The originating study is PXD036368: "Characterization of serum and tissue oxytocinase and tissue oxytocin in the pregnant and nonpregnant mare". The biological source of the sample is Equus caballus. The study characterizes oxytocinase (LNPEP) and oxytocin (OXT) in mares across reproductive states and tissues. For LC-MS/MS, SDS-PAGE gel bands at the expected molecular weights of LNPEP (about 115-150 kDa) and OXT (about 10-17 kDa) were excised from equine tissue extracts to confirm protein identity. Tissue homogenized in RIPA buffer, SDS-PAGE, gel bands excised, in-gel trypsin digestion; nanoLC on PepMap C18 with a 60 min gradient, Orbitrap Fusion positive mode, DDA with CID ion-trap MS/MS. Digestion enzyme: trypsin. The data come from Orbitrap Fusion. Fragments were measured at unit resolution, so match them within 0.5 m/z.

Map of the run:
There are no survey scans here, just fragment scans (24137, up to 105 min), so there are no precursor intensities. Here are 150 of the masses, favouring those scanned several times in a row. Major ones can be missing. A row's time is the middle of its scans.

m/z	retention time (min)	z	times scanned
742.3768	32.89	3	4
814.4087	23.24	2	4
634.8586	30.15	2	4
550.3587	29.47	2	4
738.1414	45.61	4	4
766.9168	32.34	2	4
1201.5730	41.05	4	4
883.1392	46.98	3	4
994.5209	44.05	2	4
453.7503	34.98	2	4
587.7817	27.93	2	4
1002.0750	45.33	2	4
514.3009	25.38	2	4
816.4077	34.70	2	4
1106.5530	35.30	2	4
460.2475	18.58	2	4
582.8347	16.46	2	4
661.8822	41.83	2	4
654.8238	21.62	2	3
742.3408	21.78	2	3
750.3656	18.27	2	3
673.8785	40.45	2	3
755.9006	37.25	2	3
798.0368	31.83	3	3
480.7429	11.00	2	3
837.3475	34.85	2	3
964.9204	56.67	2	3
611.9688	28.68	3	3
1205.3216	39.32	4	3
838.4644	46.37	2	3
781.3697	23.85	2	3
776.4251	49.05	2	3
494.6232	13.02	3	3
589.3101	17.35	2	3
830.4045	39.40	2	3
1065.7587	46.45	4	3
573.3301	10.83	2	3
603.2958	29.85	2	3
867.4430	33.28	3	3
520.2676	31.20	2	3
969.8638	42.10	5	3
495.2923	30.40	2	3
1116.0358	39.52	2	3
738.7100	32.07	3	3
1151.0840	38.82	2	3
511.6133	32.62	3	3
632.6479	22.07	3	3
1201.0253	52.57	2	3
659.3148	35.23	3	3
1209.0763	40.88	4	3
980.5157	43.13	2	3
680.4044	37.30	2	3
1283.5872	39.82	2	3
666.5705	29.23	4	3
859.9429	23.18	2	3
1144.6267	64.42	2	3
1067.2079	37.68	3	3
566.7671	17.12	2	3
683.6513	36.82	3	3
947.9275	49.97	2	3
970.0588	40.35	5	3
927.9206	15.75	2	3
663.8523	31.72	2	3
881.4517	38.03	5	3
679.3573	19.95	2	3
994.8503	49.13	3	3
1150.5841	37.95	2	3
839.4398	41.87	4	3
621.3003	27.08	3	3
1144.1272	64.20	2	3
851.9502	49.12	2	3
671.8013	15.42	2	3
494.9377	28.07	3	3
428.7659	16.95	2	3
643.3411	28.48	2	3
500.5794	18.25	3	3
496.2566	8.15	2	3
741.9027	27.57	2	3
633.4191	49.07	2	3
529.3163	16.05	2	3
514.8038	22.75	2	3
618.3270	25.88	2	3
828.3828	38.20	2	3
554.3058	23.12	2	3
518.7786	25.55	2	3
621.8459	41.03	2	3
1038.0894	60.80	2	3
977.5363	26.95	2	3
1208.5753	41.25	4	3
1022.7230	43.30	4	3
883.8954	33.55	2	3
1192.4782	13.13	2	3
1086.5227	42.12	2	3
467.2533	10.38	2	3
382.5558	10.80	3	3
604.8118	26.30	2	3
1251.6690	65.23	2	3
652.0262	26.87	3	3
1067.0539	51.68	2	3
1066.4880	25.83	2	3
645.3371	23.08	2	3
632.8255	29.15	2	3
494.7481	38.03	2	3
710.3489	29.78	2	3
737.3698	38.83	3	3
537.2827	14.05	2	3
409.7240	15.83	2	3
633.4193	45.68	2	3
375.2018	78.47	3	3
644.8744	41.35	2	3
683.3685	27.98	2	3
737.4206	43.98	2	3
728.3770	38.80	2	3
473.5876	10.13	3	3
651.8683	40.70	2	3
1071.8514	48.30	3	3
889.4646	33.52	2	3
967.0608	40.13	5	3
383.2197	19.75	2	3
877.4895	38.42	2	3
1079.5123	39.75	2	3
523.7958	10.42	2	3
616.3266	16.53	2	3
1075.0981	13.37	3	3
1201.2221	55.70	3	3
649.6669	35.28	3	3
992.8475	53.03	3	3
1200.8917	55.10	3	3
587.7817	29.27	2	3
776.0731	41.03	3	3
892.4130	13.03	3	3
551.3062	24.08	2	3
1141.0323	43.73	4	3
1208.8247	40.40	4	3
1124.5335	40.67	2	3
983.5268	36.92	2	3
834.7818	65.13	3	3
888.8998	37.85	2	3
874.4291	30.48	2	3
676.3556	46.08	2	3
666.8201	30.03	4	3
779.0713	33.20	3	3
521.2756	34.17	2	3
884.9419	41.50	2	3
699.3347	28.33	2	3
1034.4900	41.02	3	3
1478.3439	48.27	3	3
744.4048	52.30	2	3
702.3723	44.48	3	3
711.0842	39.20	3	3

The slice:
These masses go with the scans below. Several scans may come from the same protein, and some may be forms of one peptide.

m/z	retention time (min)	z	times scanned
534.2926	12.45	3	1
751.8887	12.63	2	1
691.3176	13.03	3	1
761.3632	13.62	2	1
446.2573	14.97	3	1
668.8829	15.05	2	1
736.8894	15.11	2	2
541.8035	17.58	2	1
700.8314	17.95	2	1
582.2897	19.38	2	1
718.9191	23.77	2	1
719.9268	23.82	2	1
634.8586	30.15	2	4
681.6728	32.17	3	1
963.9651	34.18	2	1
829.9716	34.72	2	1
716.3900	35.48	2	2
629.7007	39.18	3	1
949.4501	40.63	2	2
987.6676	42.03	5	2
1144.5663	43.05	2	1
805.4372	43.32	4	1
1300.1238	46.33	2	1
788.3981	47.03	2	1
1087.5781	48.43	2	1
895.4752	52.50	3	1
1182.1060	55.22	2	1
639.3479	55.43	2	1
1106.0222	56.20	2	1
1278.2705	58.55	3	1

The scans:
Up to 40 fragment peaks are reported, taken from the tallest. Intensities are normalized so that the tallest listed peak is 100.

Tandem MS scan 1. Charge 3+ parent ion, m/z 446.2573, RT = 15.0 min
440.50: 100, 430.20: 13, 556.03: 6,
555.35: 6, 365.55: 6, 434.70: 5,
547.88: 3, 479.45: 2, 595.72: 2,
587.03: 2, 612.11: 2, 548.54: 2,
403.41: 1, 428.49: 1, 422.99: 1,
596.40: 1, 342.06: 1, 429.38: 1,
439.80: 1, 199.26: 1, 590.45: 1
Fragment assignments:
m/z 440.50: prec-H2O+++
m/z 547.88: y9++
m/z 479.45: y8++
Possible identities:
- ELHLDNNKLIK 0.99
Source protein: Decorin (DCN, O46542)

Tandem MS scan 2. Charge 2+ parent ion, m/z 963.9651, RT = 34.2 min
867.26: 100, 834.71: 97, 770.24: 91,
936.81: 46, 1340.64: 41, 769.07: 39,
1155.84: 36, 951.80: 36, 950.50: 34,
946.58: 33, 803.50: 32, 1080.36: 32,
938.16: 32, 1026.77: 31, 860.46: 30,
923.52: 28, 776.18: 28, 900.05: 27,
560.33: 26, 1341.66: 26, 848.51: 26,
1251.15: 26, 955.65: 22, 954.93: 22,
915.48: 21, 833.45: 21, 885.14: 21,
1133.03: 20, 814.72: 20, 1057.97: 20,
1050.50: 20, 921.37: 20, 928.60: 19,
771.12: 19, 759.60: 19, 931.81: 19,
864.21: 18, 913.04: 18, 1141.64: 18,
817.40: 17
Fragment assignments:
m/z 1340.64: y12+
m/z 950.50: y8+
m/z 803.50: y7+
m/z 860.46: b9-H2O+
m/z 560.33: y5+
m/z 1341.66: y12+ M+1
m/z 954.93: prec-H2O++
m/z 814.72: y15++
m/z 864.21: y16++
Possible identities:
- SLVSTVGSM(+15.99)VFNEGEAQR 0.90
Source protein: Ribosome-binding protein 1 (RRBP1, F7D6B3)

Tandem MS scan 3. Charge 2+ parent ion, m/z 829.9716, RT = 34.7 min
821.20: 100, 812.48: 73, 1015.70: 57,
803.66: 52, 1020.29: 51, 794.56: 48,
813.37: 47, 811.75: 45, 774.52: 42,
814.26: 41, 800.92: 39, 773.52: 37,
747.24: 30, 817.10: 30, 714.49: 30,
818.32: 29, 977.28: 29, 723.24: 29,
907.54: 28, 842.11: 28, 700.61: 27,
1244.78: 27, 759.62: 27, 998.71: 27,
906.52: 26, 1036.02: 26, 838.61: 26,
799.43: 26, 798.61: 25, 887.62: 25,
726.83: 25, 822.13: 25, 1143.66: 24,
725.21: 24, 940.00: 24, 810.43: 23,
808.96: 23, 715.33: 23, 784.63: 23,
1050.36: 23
Fragment assignments:
m/z 821.20: prec-H2O++
m/z 1015.70: y9+
m/z 774.52: y7+
m/z 773.52: y14++
m/z 723.24: y13++
m/z 1244.78: y11+
m/z 998.71: y9-NH3+
m/z 887.62: y8+
m/z 1143.66: y10+
Possible identities:
- ITSLTQQLEQASIVK 0.99
Source protein: Desmoplakin (DSP, F6ZV64)

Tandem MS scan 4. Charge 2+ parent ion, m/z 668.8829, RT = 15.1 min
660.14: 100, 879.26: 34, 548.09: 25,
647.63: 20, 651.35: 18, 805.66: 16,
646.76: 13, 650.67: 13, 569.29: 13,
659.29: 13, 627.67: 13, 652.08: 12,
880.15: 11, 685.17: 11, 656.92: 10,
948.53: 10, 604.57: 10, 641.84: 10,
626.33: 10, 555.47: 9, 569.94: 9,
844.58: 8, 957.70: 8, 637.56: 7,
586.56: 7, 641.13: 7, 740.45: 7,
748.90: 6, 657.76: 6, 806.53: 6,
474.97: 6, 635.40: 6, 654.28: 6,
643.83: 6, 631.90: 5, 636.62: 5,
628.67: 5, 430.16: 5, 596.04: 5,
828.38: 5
Fragment assignments:
m/z 660.14: prec-H2O++
m/z 548.09: y9++
m/z 604.57: y10++
m/z 844.58: y7+
m/z 957.70: y8+
Possible identities:
- ELHLDNNKLIK 0.95
Source protein: Decorin (DCN, O46542)

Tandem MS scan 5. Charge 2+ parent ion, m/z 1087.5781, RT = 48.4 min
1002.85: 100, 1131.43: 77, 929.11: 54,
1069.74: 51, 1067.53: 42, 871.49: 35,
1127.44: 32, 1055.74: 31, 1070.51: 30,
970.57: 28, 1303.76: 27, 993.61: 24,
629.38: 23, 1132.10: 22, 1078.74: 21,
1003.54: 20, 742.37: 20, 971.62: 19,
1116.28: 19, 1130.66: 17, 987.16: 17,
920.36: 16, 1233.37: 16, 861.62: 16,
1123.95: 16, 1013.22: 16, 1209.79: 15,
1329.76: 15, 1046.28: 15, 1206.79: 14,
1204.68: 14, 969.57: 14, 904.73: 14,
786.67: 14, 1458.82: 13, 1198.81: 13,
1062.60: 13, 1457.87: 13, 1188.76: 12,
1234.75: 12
Fragment assignments:
m/z 1002.85: y18++
m/z 929.11: y17++
m/z 1069.74: y10+
m/z 871.49: y8+
m/z 970.57: y9+
m/z 1303.76: b12+
m/z 629.38: y6+
m/z 1078.74: prec-H2O++
m/z 742.37: y7+
m/z 971.62: y9+ M+1
m/z 1329.76: y12+
m/z 1204.68: b11+
m/z 786.67: y14++
m/z 1458.82: y13+ M+1
m/z 1457.87: y13+
Possible identities:
- AVFN(+0.98)GLNQM(+15.99)IVVELGTNPLK 0.75
- AVFNGLN(+0.98)QM(+15.99)IVVELGTNPLK 0.10
- AVFNGLNQ(+0.98)M(+15.99)IVVELGTNPLK 0.05
Source protein: Decorin (DCN, O46542)

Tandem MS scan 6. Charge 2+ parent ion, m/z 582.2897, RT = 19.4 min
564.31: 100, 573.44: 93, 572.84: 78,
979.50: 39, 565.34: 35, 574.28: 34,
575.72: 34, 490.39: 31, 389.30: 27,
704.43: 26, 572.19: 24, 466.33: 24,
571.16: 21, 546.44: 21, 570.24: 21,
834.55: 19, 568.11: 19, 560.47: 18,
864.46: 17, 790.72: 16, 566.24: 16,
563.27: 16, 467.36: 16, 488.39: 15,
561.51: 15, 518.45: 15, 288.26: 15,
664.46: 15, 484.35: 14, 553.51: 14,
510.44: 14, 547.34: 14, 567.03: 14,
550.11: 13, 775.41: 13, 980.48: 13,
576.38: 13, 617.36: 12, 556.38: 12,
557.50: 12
Fragment assignments:
m/z 573.44: prec-H2O++
m/z 979.50: y8+
m/z 490.39: y8++
m/z 389.30: y3+
m/z 704.43: y6+
m/z 864.46: y7+
m/z 488.39: y4+
m/z 288.26: y2+
m/z 775.41: b7+
m/z 980.48: y8+ M+1
m/z 617.36: y5+
Possible identities:
- ALDC(+57.02)SEVTLR 0.99
Source protein: Nicotinate phosphoribosyltransferase (NAPRT, F7CTR2)

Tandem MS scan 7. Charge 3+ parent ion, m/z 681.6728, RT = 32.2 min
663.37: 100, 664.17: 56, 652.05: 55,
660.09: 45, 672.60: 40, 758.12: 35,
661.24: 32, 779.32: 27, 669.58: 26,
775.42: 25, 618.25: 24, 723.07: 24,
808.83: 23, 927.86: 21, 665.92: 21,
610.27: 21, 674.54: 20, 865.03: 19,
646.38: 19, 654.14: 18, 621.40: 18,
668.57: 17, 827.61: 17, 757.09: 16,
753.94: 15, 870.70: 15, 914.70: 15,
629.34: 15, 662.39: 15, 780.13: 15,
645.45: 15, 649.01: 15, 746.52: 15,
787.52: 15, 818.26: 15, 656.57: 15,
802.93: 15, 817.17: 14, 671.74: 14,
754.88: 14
Fragment assignments: -
Possible identities: not identified

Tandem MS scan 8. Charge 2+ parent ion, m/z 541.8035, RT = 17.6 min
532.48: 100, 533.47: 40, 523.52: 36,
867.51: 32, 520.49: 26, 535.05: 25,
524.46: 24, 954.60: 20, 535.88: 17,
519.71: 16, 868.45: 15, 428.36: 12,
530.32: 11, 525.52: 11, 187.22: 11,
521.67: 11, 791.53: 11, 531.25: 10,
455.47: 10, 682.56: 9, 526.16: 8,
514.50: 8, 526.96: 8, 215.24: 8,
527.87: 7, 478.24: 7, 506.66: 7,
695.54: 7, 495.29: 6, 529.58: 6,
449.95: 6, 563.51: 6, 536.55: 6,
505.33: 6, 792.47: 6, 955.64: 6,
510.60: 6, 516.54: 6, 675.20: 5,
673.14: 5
Fragment assignments:
m/z 532.48: prec-H2O++
m/z 520.49: b4+
m/z 954.60: y7+
m/z 521.67: b4+ M+1
m/z 791.53: y6+
m/z 563.51: y4+
m/z 792.47: y6+ M+1
m/z 955.64: y7+ M+1
Possible identities:
- KYEVFLQR 0.85
Source protein: Unconventional myosin-Ic (MYO1C, A0A9L0RPC6)

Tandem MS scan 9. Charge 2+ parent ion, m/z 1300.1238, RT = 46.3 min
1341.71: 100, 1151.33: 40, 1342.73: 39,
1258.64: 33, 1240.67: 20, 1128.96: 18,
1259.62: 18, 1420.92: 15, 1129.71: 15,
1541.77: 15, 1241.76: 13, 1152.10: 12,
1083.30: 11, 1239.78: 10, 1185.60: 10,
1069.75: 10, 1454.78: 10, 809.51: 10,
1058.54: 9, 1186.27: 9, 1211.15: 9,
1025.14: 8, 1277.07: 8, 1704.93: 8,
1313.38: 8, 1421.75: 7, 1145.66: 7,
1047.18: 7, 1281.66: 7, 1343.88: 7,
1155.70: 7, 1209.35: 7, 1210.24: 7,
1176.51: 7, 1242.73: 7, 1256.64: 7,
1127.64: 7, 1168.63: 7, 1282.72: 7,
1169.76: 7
Fragment assignments:
m/z 1341.71: y11+
m/z 1342.73: y11+ M+1
m/z 1258.64: b10+
m/z 1240.67: b10-H2O+
m/z 1128.96: y18++
m/z 1259.62: b10+ M+1
m/z 1541.77: y13+
m/z 1241.76: b10-H2O+ M+1
m/z 1185.60: y19++
m/z 1454.78: y12+
m/z 809.51: y7+
m/z 1058.54: b8+
m/z 1704.93: y14+
m/z 1145.66: b9+
m/z 1127.64: b9-H2O+
Possible identities:
- TQLPYEYYSLPFC(+57.02)QPSTITYK 0.90
Source protein: Transmembrane 9 superfamily member (TM9SF4, A0A9L0S971)

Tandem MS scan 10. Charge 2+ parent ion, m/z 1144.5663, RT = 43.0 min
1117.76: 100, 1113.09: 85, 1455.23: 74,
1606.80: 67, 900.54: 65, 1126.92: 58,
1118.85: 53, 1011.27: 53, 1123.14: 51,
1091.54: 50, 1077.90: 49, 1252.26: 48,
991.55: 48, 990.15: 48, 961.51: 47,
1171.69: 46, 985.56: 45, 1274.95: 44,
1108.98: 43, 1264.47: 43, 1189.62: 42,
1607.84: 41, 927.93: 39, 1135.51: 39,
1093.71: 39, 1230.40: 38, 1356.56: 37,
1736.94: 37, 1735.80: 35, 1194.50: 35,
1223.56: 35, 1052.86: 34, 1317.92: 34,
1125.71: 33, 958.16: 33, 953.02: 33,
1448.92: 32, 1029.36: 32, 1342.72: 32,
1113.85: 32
Fragment assignments:
m/z 1117.76: b10+
m/z 1606.80: y14+
m/z 900.54: y7+
m/z 1118.85: b10+ M+1
m/z 1011.27: y17++
m/z 961.51: y16++
m/z 1171.69: y10+
m/z 985.56: b9-H2O+
m/z 1607.84: y14+ M+1
m/z 1135.51: prec-H2O++
m/z 1736.94: y15+ M+1
m/z 1735.80: y15+
m/z 1448.92: y12+
Possible identities:
- APVVWEGTYNSAILENYYAK 0.90
Source protein: N-acetyllactosaminide alpha-1,3-galactosyltransferase (GGTA1, F6UX61)

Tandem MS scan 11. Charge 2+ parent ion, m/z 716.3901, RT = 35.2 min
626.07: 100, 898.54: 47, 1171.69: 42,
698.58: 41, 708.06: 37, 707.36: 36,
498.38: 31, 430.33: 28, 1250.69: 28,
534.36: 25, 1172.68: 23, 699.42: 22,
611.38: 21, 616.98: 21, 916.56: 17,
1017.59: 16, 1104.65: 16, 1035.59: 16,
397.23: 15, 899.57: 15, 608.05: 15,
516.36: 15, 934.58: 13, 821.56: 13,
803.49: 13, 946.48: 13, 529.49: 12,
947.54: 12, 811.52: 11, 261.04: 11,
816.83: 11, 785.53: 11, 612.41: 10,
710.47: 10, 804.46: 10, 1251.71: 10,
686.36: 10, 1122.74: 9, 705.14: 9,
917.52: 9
Fragment assignments:
m/z 626.07: b12++
m/z 898.54: y8+
m/z 1171.69: y11+
m/z 707.36: prec-H2O++
m/z 498.38: y4+
m/z 1250.69: b12+
m/z 534.36: b5+
m/z 1172.68: y11+ M+1
m/z 611.38: y5+
m/z 916.56: b9-H2O+
m/z 1017.59: b10-H2O+
m/z 1104.65: b11-H2O+
m/z 1035.59: b10+
m/z 397.23: y3+
m/z 899.57: y8+ M+1
m/z 516.36: b5-H2O+
m/z 934.58: b9+
m/z 821.56: b8+
m/z 803.49: b8-H2O+
m/z 811.52: y7+
m/z 612.41: y5+ M+1
m/z 710.47: y6+
m/z 1251.71: b12+ M+1
m/z 1122.74: b11+
m/z 917.52: b9-H2O+ M+1
Possible identities:
- FLSSVSTVLTSKY 0.99
Source protein: Hemoglobin subunit alpha (HBA, P01958) (or a close relative)

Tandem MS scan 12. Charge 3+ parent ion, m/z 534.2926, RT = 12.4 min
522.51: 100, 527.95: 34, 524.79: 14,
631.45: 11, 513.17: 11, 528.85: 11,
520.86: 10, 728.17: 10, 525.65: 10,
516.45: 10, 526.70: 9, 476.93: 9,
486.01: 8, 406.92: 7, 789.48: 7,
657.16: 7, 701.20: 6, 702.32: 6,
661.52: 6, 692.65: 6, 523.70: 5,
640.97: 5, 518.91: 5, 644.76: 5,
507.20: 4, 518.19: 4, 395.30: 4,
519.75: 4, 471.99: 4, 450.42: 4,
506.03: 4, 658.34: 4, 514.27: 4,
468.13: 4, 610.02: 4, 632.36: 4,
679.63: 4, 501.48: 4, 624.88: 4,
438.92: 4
Fragment assignments:
m/z 631.45: y6+
m/z 728.17: b15++ or y15-H2O++
m/z 516.45: y5+
m/z 476.93: b10-H2O++
m/z 486.01: b10++
m/z 789.48: y8+
m/z 702.32: y7+
m/z 395.30: y8++
m/z 632.36: y6+ M+1
m/z 438.92: y9++
Possible identities:
- KIAQGNLSSADVQAAK 0.99
Source protein: Cytochrome b-c1 complex subunit 2, mitochondrial (K9K4B9)

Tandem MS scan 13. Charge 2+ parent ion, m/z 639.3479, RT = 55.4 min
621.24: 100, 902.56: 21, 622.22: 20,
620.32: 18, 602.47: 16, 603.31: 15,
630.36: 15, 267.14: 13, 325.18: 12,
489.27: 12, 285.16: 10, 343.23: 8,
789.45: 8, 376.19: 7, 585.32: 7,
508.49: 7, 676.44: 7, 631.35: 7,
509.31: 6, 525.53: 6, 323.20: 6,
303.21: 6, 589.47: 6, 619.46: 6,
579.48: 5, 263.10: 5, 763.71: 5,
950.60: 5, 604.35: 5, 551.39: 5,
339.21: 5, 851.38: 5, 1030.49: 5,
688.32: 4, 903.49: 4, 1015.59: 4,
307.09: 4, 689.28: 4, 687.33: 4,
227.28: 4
Fragment assignments:
m/z 902.56: y7+ or b7+
m/z 602.47: y5+
m/z 630.36: prec-H2O++
m/z 489.27: y4+
m/z 789.45: b6+
m/z 585.32: y5-NH3+
m/z 508.49: y8++
m/z 676.44: b5+
m/z 263.10: b2+
m/z 1030.49: b8+
m/z 1015.59: y8+
Possible identities:
- DFINWLLQTK 0.99
Source protein: Glucagon (GCG, A0A5F5PSR3)

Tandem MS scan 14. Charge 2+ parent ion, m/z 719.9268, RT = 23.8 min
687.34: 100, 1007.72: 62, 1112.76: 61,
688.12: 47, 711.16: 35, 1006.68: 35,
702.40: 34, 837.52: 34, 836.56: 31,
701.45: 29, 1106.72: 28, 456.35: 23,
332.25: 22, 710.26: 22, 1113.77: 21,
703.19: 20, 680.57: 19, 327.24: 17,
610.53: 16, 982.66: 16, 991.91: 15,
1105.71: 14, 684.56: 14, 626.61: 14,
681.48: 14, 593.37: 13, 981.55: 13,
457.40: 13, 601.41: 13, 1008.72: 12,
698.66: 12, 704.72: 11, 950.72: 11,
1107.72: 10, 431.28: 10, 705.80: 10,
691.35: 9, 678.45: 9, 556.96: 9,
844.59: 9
Fragment assignments:
m/z 1006.68: y10+
m/z 836.56: y8+
m/z 456.35: y4+
m/z 332.25: b3+
m/z 710.26: prec-H2O++
m/z 680.57: y6+
m/z 1105.71: y11+
m/z 593.37: y5+
m/z 981.55: b10+
m/z 601.41: b6+
m/z 431.28: b4+
m/z 844.59: b9+
Possible identities:
- M(+15.99)ALVGLGVSHPVLK at M+2 0.60
Source protein: Cytochrome b-c1 complex subunit 2, mitochondrial (K9K4B9), if the peptide is right

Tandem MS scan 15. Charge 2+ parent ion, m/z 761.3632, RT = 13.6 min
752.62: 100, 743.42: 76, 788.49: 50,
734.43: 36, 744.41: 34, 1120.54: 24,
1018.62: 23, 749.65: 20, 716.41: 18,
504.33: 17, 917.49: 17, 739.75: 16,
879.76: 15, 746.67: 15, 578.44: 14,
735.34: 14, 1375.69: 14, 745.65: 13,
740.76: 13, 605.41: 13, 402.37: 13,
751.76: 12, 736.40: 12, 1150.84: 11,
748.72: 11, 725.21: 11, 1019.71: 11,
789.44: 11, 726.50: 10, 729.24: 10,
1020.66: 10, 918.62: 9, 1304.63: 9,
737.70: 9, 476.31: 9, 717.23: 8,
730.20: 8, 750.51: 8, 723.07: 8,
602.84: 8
Fragment assignments:
m/z 752.62: prec-H2O++
m/z 788.49: y8+
m/z 734.43: b7+
m/z 1120.54: b11+
m/z 1018.62: y10+
m/z 716.41: b7-H2O+
m/z 504.33: b5+
m/z 917.49: y9+
m/z 578.44: y11++
m/z 735.34: b7+ M+1
m/z 1375.69: b14+
m/z 605.41: b6+
m/z 402.37: y4+
m/z 1019.71: y10+ M+1
m/z 789.44: y8+ M+1
m/z 918.62: y9+ M+1
m/z 1304.63: b13+
m/z 476.31: a5+
m/z 717.23: b7-H2O+ M+1
Possible identities:
- (-17.03)-QPSAHTEPSSDLAAK 0.99
Source protein: Ribosome-binding protein 1 (RRBP1, F7D6B3)

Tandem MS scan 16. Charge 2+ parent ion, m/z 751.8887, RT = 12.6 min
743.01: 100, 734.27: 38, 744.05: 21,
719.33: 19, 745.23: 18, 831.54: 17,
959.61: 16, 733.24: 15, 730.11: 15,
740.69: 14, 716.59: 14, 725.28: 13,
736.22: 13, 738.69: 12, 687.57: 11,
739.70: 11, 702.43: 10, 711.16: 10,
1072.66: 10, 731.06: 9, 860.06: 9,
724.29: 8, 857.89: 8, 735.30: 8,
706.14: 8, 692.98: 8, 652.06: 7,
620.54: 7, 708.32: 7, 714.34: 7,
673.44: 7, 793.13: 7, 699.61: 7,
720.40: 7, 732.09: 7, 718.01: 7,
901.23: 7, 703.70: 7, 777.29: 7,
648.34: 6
Fragment assignments:
m/z 743.01: prec-H2O++
m/z 831.54: y7+
m/z 959.61: y8+
m/z 687.57: y12++
m/z 702.43: y6+
m/z 1072.66: y9+
m/z 652.06: y11++
Possible identities:
- EATELKEAVEQQK 0.99
Source protein: Ribosome-binding protein 1 (RRBP1, F7D6B3)

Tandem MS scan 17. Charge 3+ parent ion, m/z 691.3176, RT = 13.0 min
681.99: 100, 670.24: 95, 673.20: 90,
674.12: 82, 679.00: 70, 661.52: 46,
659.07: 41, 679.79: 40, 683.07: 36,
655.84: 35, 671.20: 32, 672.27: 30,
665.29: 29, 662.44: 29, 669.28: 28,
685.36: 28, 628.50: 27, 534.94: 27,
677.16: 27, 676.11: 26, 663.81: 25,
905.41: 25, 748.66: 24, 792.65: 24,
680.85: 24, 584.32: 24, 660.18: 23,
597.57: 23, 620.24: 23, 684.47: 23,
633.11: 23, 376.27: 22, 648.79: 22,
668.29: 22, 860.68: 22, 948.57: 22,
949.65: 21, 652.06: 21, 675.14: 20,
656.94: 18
Fragment assignments:
m/z 679.00: y13++
m/z 661.52: y7+
m/z 685.36: prec-H2O+++
m/z 534.94: b9++
m/z 905.41: y9+
m/z 792.65: b14++
m/z 584.32: b10++
m/z 648.79: b11++
m/z 860.68: y16++
Possible identities:
- (-17.03)-QQLSEM(+15.99)KSHVEDGDVAGSR 0.90
Source protein: Ribosome-binding protein 1 (RRBP1, F7D6B3)

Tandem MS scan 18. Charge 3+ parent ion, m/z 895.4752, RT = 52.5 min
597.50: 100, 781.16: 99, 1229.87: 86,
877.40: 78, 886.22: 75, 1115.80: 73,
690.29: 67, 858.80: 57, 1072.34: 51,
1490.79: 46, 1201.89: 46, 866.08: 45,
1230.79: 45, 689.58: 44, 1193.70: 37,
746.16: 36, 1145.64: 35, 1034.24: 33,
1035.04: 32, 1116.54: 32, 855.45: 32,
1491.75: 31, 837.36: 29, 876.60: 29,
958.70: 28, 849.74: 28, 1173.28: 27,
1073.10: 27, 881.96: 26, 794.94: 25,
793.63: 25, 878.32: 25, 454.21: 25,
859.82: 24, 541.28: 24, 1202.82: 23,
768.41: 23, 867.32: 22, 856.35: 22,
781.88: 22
Fragment assignments:
m/z 1229.87: b25++
m/z 1115.80: b23++
m/z 858.80: b18++
m/z 1072.34: b22++
m/z 1490.79: b15+
m/z 866.08: b26+++
m/z 689.58: b14++
m/z 746.16: b15++
m/z 1491.75: b15+ M+1
m/z 958.70: b20++
m/z 849.74: b18-H2O++
m/z 1173.28: b24++
Possible identities:
- VGDALTLAVGHLDDLPGALSNLSDLHA 0.55
Source protein: Hemoglobin subunit alpha (HBA, P01958) (or a close relative), if the peptide is right

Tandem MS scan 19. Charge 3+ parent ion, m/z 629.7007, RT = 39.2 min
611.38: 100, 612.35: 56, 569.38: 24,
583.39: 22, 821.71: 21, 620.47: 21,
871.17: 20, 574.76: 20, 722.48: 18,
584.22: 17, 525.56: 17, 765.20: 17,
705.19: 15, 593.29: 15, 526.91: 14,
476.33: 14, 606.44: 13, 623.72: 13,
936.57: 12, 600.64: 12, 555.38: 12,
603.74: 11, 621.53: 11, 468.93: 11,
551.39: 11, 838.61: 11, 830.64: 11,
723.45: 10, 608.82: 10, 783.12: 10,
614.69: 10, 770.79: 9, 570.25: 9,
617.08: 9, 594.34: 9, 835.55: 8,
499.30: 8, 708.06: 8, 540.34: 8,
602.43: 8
Fragment assignments:
m/z 583.39: b11++
m/z 821.71: b15++ or y15-H2O++
m/z 871.17: b16++
m/z 722.48: y6+
m/z 525.56: y9++
m/z 526.91: b10++
m/z 476.33: b9++
m/z 936.57: y8+
m/z 468.93: y8++
m/z 838.61: b8+
m/z 830.64: y15++
m/z 723.45: y6+ M+1
m/z 835.55: y7+
Possible identities:
- VKIPEGTILTLDM(+15.99)LTVK 0.99
Source protein: N-acetylneuraminate-9-phosphate synthase (NANS, F6YM24)

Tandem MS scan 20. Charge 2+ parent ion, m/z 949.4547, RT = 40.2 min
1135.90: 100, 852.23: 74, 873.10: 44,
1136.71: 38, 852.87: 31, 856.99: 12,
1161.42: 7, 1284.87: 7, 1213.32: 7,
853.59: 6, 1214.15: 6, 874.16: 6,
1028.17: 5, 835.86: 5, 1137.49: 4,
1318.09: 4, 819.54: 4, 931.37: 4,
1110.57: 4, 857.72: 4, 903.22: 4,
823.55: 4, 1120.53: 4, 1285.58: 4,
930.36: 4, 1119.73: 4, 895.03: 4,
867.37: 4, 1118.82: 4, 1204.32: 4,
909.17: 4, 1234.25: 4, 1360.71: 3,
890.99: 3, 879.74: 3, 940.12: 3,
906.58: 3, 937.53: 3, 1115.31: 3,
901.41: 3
Fragment assignments: -
Possible identities: unknown

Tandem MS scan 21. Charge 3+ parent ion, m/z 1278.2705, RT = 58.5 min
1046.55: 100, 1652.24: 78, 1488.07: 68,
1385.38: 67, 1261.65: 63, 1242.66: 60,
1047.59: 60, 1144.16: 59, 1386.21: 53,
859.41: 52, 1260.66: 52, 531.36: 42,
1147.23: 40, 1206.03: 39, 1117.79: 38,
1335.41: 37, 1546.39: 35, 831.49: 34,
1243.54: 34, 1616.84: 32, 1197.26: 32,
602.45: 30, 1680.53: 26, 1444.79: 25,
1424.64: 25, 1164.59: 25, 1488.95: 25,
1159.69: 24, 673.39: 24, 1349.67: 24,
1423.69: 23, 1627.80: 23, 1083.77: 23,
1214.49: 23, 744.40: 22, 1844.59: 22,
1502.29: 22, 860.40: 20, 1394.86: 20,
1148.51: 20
Fragment assignments:
m/z 1046.55: y11+
m/z 1652.24: b32++
m/z 1488.07: y29++
m/z 1385.38: b26-H2O++
m/z 1242.66: y24++
m/z 1047.59: y11+ M+1
m/z 859.41: b8+
m/z 1260.66: y13+
m/z 531.36: y5+
m/z 1206.03: b23++
m/z 1117.79: y22++
m/z 1335.41: y26++
m/z 831.49: y9+
m/z 602.45: y6+
m/z 1680.53: b33++
m/z 1424.64: y14+ M+1
m/z 1164.59: b11+
m/z 1159.69: y12+
m/z 673.39: y7+
m/z 1349.67: b13+
m/z 1423.69: y14+
m/z 1627.80: y16+
m/z 744.40: y8+
m/z 860.40: b8+ M+1
Possible identities:
- GTNQPFDVSAFNASYSDSGLFGFYTISQSAAAGDVIK 0.90
Source protein: Cytochrome b-c1 complex subunit 2, mitochondrial (K9K4B9)

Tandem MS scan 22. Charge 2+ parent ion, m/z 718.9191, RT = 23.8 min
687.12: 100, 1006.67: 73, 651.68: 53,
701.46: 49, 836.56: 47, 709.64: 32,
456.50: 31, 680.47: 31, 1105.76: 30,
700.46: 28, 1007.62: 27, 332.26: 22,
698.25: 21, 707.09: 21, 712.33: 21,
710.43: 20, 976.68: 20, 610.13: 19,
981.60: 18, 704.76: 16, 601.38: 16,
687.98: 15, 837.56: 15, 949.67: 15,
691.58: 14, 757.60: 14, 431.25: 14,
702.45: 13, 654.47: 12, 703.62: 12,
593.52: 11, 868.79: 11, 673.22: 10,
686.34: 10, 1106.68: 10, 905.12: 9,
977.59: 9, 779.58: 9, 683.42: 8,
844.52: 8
Fragment assignments:
m/z 1006.67: y10+
m/z 836.56: y8+
m/z 709.64: prec-H2O++
m/z 456.50: y4+
m/z 680.47: y6+
m/z 1105.76: y11+
m/z 1007.62: y10+ M+1
m/z 332.26: b3+
m/z 610.13: y12++
m/z 981.60: b10+
m/z 601.38: b6+
m/z 837.56: y8+ M+1
m/z 949.67: y9+
m/z 757.60: b8+
m/z 431.25: b4+
m/z 593.52: y5+
m/z 1106.68: y11+ M+1
m/z 779.58: y7+
m/z 844.52: b9+
Possible identities:
- M(+15.99)ALVGLGVSHPVLK 0.99
Source protein: Cytochrome b-c1 complex subunit 2, mitochondrial (K9K4B9)

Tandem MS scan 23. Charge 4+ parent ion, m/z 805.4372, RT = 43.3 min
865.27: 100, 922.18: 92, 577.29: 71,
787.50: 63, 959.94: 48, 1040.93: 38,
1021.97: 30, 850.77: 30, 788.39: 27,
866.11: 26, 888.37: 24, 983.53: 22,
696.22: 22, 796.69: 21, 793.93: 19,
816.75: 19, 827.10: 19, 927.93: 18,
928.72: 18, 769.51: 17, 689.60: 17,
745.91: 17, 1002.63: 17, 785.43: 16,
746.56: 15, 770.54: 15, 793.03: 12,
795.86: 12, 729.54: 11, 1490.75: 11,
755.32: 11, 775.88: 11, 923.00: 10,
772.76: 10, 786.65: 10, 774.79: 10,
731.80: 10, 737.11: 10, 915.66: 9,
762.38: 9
Fragment assignments:
m/z 865.27: y16++
m/z 577.29: y16+++
m/z 959.94: y27+++
m/z 1040.93: y30+++
m/z 1021.97: y29+++
m/z 850.77: y24+++
m/z 888.37: y25+++
m/z 983.53: y28+++
m/z 696.22: y12++
m/z 793.93: y22+++
m/z 816.75: y15++
m/z 827.10: y23+++
m/z 689.60: b14++
m/z 745.91: b15++
m/z 785.43: b16-H2O++
m/z 1490.75: b15+
m/z 737.11: b15-H2O++
Possible identities:
- VGDALTLAVGHLDDLPGALSNLSDLHAHKLR 0.99
Source protein: Hemoglobin subunit alpha (HBA, P01958) (or a close relative)

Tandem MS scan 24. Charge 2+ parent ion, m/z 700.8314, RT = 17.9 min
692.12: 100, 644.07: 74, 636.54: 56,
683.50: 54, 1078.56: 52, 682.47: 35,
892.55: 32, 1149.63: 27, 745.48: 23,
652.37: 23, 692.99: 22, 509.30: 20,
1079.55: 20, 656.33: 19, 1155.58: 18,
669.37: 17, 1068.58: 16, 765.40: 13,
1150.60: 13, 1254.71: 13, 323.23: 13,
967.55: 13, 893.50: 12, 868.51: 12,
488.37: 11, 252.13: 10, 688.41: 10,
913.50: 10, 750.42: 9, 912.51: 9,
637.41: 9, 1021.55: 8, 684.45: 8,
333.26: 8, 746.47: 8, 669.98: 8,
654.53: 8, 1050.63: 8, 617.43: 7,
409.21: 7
Fragment assignments:
m/z 692.12: prec-H2O++
m/z 644.07: y12++
m/z 1078.56: y10+
m/z 892.55: y8+
m/z 1149.63: y11+
m/z 745.48: y7+
m/z 509.30: b6+
m/z 656.33: b7+
m/z 1150.60: y11+ M+1
m/z 323.23: b4+
m/z 893.50: y8+ M+1
m/z 488.37: y4+
m/z 252.13: b3+
m/z 688.41: y6+
m/z 913.50: b10+
m/z 1021.55: y9+
m/z 746.47: y7+ M+1
m/z 617.43: y5+
Possible identities:
- GGHAGEFGAEALER 0.99
Source protein: a variant or close relative of Hemoglobin subunit alpha (HBA, P01958)

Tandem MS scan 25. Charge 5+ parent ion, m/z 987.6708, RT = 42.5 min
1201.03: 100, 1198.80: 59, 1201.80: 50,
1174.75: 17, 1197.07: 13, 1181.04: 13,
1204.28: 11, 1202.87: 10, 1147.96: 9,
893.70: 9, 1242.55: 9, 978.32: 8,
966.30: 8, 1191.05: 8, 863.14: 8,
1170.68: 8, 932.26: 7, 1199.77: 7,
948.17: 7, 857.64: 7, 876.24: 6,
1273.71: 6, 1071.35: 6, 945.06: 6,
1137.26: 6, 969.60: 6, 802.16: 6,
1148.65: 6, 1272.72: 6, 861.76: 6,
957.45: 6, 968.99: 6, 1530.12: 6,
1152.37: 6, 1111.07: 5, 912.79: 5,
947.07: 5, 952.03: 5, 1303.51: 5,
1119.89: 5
Fragment assignments: -
Possible identities: unknown

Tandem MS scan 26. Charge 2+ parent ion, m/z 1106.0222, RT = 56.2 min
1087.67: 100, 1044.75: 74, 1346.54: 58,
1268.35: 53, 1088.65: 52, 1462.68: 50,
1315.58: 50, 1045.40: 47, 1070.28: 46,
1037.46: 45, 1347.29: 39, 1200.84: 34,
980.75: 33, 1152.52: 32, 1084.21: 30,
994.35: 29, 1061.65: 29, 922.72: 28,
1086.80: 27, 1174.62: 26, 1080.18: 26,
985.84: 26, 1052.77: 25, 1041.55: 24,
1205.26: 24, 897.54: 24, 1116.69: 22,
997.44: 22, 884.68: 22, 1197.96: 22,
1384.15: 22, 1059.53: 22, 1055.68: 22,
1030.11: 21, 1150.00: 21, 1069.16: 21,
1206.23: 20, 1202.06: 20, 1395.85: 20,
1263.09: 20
Fragment assignments:
m/z 1462.68: y12+
m/z 1315.58: y11+
m/z 1037.46: y9+
m/z 1152.52: y10+
m/z 1174.62: b10+
m/z 1041.55: b9-H2O+
m/z 1059.53: b9+
Possible identities:
- AFGFNVLFYDPYLSDGTER 0.90
Source protein: C-terminal-binding protein 1 (CTBP1, A0A3Q2GT75)

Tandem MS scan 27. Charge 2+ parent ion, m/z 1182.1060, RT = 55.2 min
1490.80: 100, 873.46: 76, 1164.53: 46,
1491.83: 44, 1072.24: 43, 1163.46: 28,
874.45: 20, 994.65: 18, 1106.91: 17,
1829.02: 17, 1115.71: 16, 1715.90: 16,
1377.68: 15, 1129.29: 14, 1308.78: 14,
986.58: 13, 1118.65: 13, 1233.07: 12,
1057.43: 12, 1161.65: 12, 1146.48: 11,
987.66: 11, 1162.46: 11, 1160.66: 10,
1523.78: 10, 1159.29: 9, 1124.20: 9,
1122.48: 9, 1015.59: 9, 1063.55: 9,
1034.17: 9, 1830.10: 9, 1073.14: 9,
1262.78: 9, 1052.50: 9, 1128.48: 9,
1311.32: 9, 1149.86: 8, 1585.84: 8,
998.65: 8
Fragment assignments:
m/z 1490.80: b15+
m/z 873.46: y9+
m/z 1491.83: b15+ M+1
m/z 1072.24: b22++
m/z 874.45: y9+ M+1
m/z 1829.02: b19+
m/z 1115.71: b23++
m/z 1715.90: b18+
m/z 1377.68: b14+
m/z 986.58: y10+
m/z 1523.78: y15+
m/z 1015.59: b21++
m/z 1830.10: b19+ M+1
m/z 1262.78: b13+
Possible identities:
- VGDALTLAVGHLDDLPGALSNLSD 0.90
Source protein: Hemoglobin subunit alpha (HBA, P01958) (or a close relative)

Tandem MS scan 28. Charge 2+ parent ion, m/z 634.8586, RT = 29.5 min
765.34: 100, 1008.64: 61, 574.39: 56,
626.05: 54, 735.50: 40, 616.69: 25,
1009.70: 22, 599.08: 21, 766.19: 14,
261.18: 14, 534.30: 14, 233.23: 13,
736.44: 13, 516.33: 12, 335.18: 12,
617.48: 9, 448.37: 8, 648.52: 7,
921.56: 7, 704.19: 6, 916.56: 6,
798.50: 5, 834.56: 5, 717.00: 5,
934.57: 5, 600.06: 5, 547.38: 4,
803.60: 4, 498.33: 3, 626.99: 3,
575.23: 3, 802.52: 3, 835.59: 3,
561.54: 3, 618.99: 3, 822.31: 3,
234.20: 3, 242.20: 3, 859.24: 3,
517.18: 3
Compared with scan 11, this peptide measures about 163.06 Da lighter. The peaks in common include that scan's b5+ and b9+. Shifted by that mass: that scan's y3+ to 234.20 (y2+ here), y4+ to 335.18 (y3+ here), y5+ to 448.37 (y4+ here), y6+ to 547.38 (y5+ here), y7+ to 648.52 (y6+ here).
Fragment assignments:
m/z 1008.64: y10+
m/z 626.05: prec-H2O++
m/z 735.50: y7+
m/z 1009.70: y10+ M+1
m/z 261.18: b2+
m/z 534.30: b5+
m/z 233.23: a2+
m/z 736.44: y7+ M+1
m/z 516.33: b5-H2O+
m/z 335.18: y3+
m/z 448.37: y4+
m/z 648.52: y6+
m/z 921.56: y9+
m/z 916.56: b9-H2O+
m/z 834.56: y8+
m/z 934.57: b9+
m/z 547.38: y5+
m/z 803.60: b8-H2O+
m/z 835.59: y8+ M+1
m/z 561.54: y11++
m/z 234.20: y2+
m/z 517.18: b5-H2O+ M+1
Possible identities:
- FLSSVSTVLTSK 0.99
Source protein: Hemoglobin subunit alpha (HBA, P01958) (or a close relative)

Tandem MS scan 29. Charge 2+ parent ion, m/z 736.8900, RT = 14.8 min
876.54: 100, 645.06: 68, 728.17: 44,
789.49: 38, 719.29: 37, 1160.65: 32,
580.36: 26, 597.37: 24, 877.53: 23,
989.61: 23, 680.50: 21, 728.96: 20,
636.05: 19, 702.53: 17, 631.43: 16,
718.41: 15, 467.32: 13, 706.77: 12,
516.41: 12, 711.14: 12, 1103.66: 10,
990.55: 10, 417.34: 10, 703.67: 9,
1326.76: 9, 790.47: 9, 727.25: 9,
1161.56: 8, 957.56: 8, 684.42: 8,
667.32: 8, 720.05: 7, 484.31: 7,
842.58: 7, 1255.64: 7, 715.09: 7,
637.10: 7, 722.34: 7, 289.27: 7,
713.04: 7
Compared with scan 12, the neutral mass is about 128.09 Da lighter. The peaks in common include scan 12's y5+, y6+, y7+ and y8+.
Fragment assignments:
m/z 876.54: y9+
m/z 645.06: y13++
m/z 728.17: prec-H2O++
m/z 789.49: y8+
m/z 1160.65: y12+
m/z 580.36: b6-NH3+
m/z 597.37: b6+
m/z 877.53: y9+ M+1
m/z 989.61: y10+
m/z 680.50: y14++
m/z 636.05: y13-H2O++
m/z 702.53: y7+
m/z 631.43: y6+
m/z 467.32: b5-NH3+
m/z 516.41: y5+
m/z 1103.66: y11+
m/z 990.55: y10+ M+1
m/z 417.34: y4+
m/z 703.67: y7+ M+1
m/z 1326.76: b14+
m/z 790.47: y8+ M+1
m/z 1161.56: y12+ M+1
m/z 957.56: b10+
m/z 667.32: b7-NH3+
m/z 484.31: b5+
m/z 842.58: b9+
m/z 1255.64: b13+
m/z 289.27: y3+
Possible identities:
- IAQGNLSSADVQAAK 0.99
Source protein: Cytochrome b-c1 complex subunit 2, mitochondrial (K9K4B9)

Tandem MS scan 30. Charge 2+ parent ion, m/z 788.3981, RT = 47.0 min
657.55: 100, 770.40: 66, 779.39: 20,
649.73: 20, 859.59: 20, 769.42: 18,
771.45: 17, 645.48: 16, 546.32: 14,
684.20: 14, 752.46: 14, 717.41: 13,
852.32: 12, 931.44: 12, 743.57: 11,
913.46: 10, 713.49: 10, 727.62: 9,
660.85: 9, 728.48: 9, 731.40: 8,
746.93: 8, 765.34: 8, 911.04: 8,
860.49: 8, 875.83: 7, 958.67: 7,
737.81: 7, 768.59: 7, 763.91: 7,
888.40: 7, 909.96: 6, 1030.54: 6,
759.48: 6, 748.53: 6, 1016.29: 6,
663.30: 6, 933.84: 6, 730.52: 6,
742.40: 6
Fragment assignments:
m/z 657.55: y11++
m/z 779.39: prec-H2O++
m/z 859.59: y7+
m/z 645.48: y5+
m/z 546.32: y4+
m/z 717.41: b6+
m/z 931.44: b8+
m/z 913.46: b8-H2O+
m/z 860.49: y7+ M+1
m/z 958.67: y8+
m/z 1030.54: b9+
Possible identities:
- DFPEEVTIVEELR 0.99
Source protein: Glucagon (GCG, A0A5F5PSR3)

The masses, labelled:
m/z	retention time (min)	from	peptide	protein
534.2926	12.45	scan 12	KIAQGNLSSADVQAAK	Cytochrome b-c1 complex subunit 2, mitochondrial (K9K4B9)
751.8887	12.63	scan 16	EATELKEAVEQQK	RRBP1
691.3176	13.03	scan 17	(-17.03)-QQLSEM(+15.99)KSHVEDGDVAGSR	RRBP1
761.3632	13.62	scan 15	(-17.03)-QPSAHTEPSSDLAAK	RRBP1
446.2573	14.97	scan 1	ELHLDNNKLIK	DCN
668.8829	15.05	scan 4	ELHLDNNKLIK	DCN
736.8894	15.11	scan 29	IAQGNLSSADVQAAK	Cytochrome b-c1 complex subunit 2, mitochondrial (K9K4B9)
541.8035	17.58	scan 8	KYEVFLQR	MYO1C
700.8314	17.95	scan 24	GGHAGEFGAEALER	a variant or close relative of HBA
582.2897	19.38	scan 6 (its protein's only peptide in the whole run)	ALDC(+57.02)SEVTLR	NAPRT (rests on one peptide)
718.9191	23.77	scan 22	M(+15.99)ALVGLGVSHPVLK	Cytochrome b-c1 complex subunit 2, mitochondrial (K9K4B9)
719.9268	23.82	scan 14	M(+15.99)ALVGLGVSHPVLK at M+2 (uncertain)	Cytochrome b-c1 complex subunit 2, mitochondrial (K9K4B9), if the peptide is right
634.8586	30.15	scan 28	FLSSVSTVLTSK	HBA (or a close relative)
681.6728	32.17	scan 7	unknown	-
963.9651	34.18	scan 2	SLVSTVGSM(+15.99)VFNEGEAQR	RRBP1
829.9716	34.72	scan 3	ITSLTQQLEQASIVK	DSP
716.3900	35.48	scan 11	FLSSVSTVLTSKY	HBA (or a close relative)
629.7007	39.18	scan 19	VKIPEGTILTLDM(+15.99)LTVK	NANS
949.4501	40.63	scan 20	unknown	-
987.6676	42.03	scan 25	unknown	-
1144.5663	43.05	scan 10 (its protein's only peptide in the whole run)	APVVWEGTYNSAILENYYAK	GGTA1 (rests on one peptide)
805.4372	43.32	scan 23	VGDALTLAVGHLDDLPGALSNLSDLHAHKLR	HBA (or a close relative)
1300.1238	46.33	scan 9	TQLPYEYYSLPFC(+57.02)QPSTITYK	TM9SF4
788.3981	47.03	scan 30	DFPEEVTIVEELR	GCG
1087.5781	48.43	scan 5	AVFN(+0.98)GLNQM(+15.99)IVVELGTNPLK (site uncertain)	DCN
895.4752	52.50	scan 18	VGDALTLAVGHLDDLPGALSNLSDLHA (uncertain)	HBA (or a close relative), if the peptide is right
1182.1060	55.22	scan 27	VGDALTLAVGHLDDLPGALSNLSD	HBA (or a close relative)
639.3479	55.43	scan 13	DFINWLLQTK	GCG
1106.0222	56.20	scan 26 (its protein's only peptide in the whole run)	AFGFNVLFYDPYLSDGTER	CTBP1 (rests on one peptide)
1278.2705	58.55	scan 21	GTNQPFDVSAFNASYSDSGLFGFYTISQSAAAGDVIK	Cytochrome b-c1 complex subunit 2, mitochondrial (K9K4B9)

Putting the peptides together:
- Scans 1, 4 and 5: 2 peptides of Decorin (DCN, O46542). These scans cover residues 169-188 and 274-284 of its 360 residues.
- Scans 2, 15, 16 and 17: 4 peptides of Ribosome-binding protein 1 (RRBP1, F7D6B3). These scans cover residues 681-698, 1031-1043, 1128-1142 and 1285-1303 of its 1439 residues.
- Scans 11, 23, 24, 27 and 28: 5 peptides of Hemoglobin subunit alpha (HBA, P01958) or of its close relatives. Scan 18 may belong here too.
- Scans 12, 21, 22 and 29: 4 peptides of Cytochrome b-c1 complex subunit 2, mitochondrial (K9K4B9). These scans cover residues 218-231, 316-352 and 360-375 of its 453 residues. Scan 14 may belong here too.
- Scans 13 and 30: 2 peptides of Glucagon (GCG, A0A5F5PSR3). These scans cover residues 131-143 and 166-175 of its 232 residues.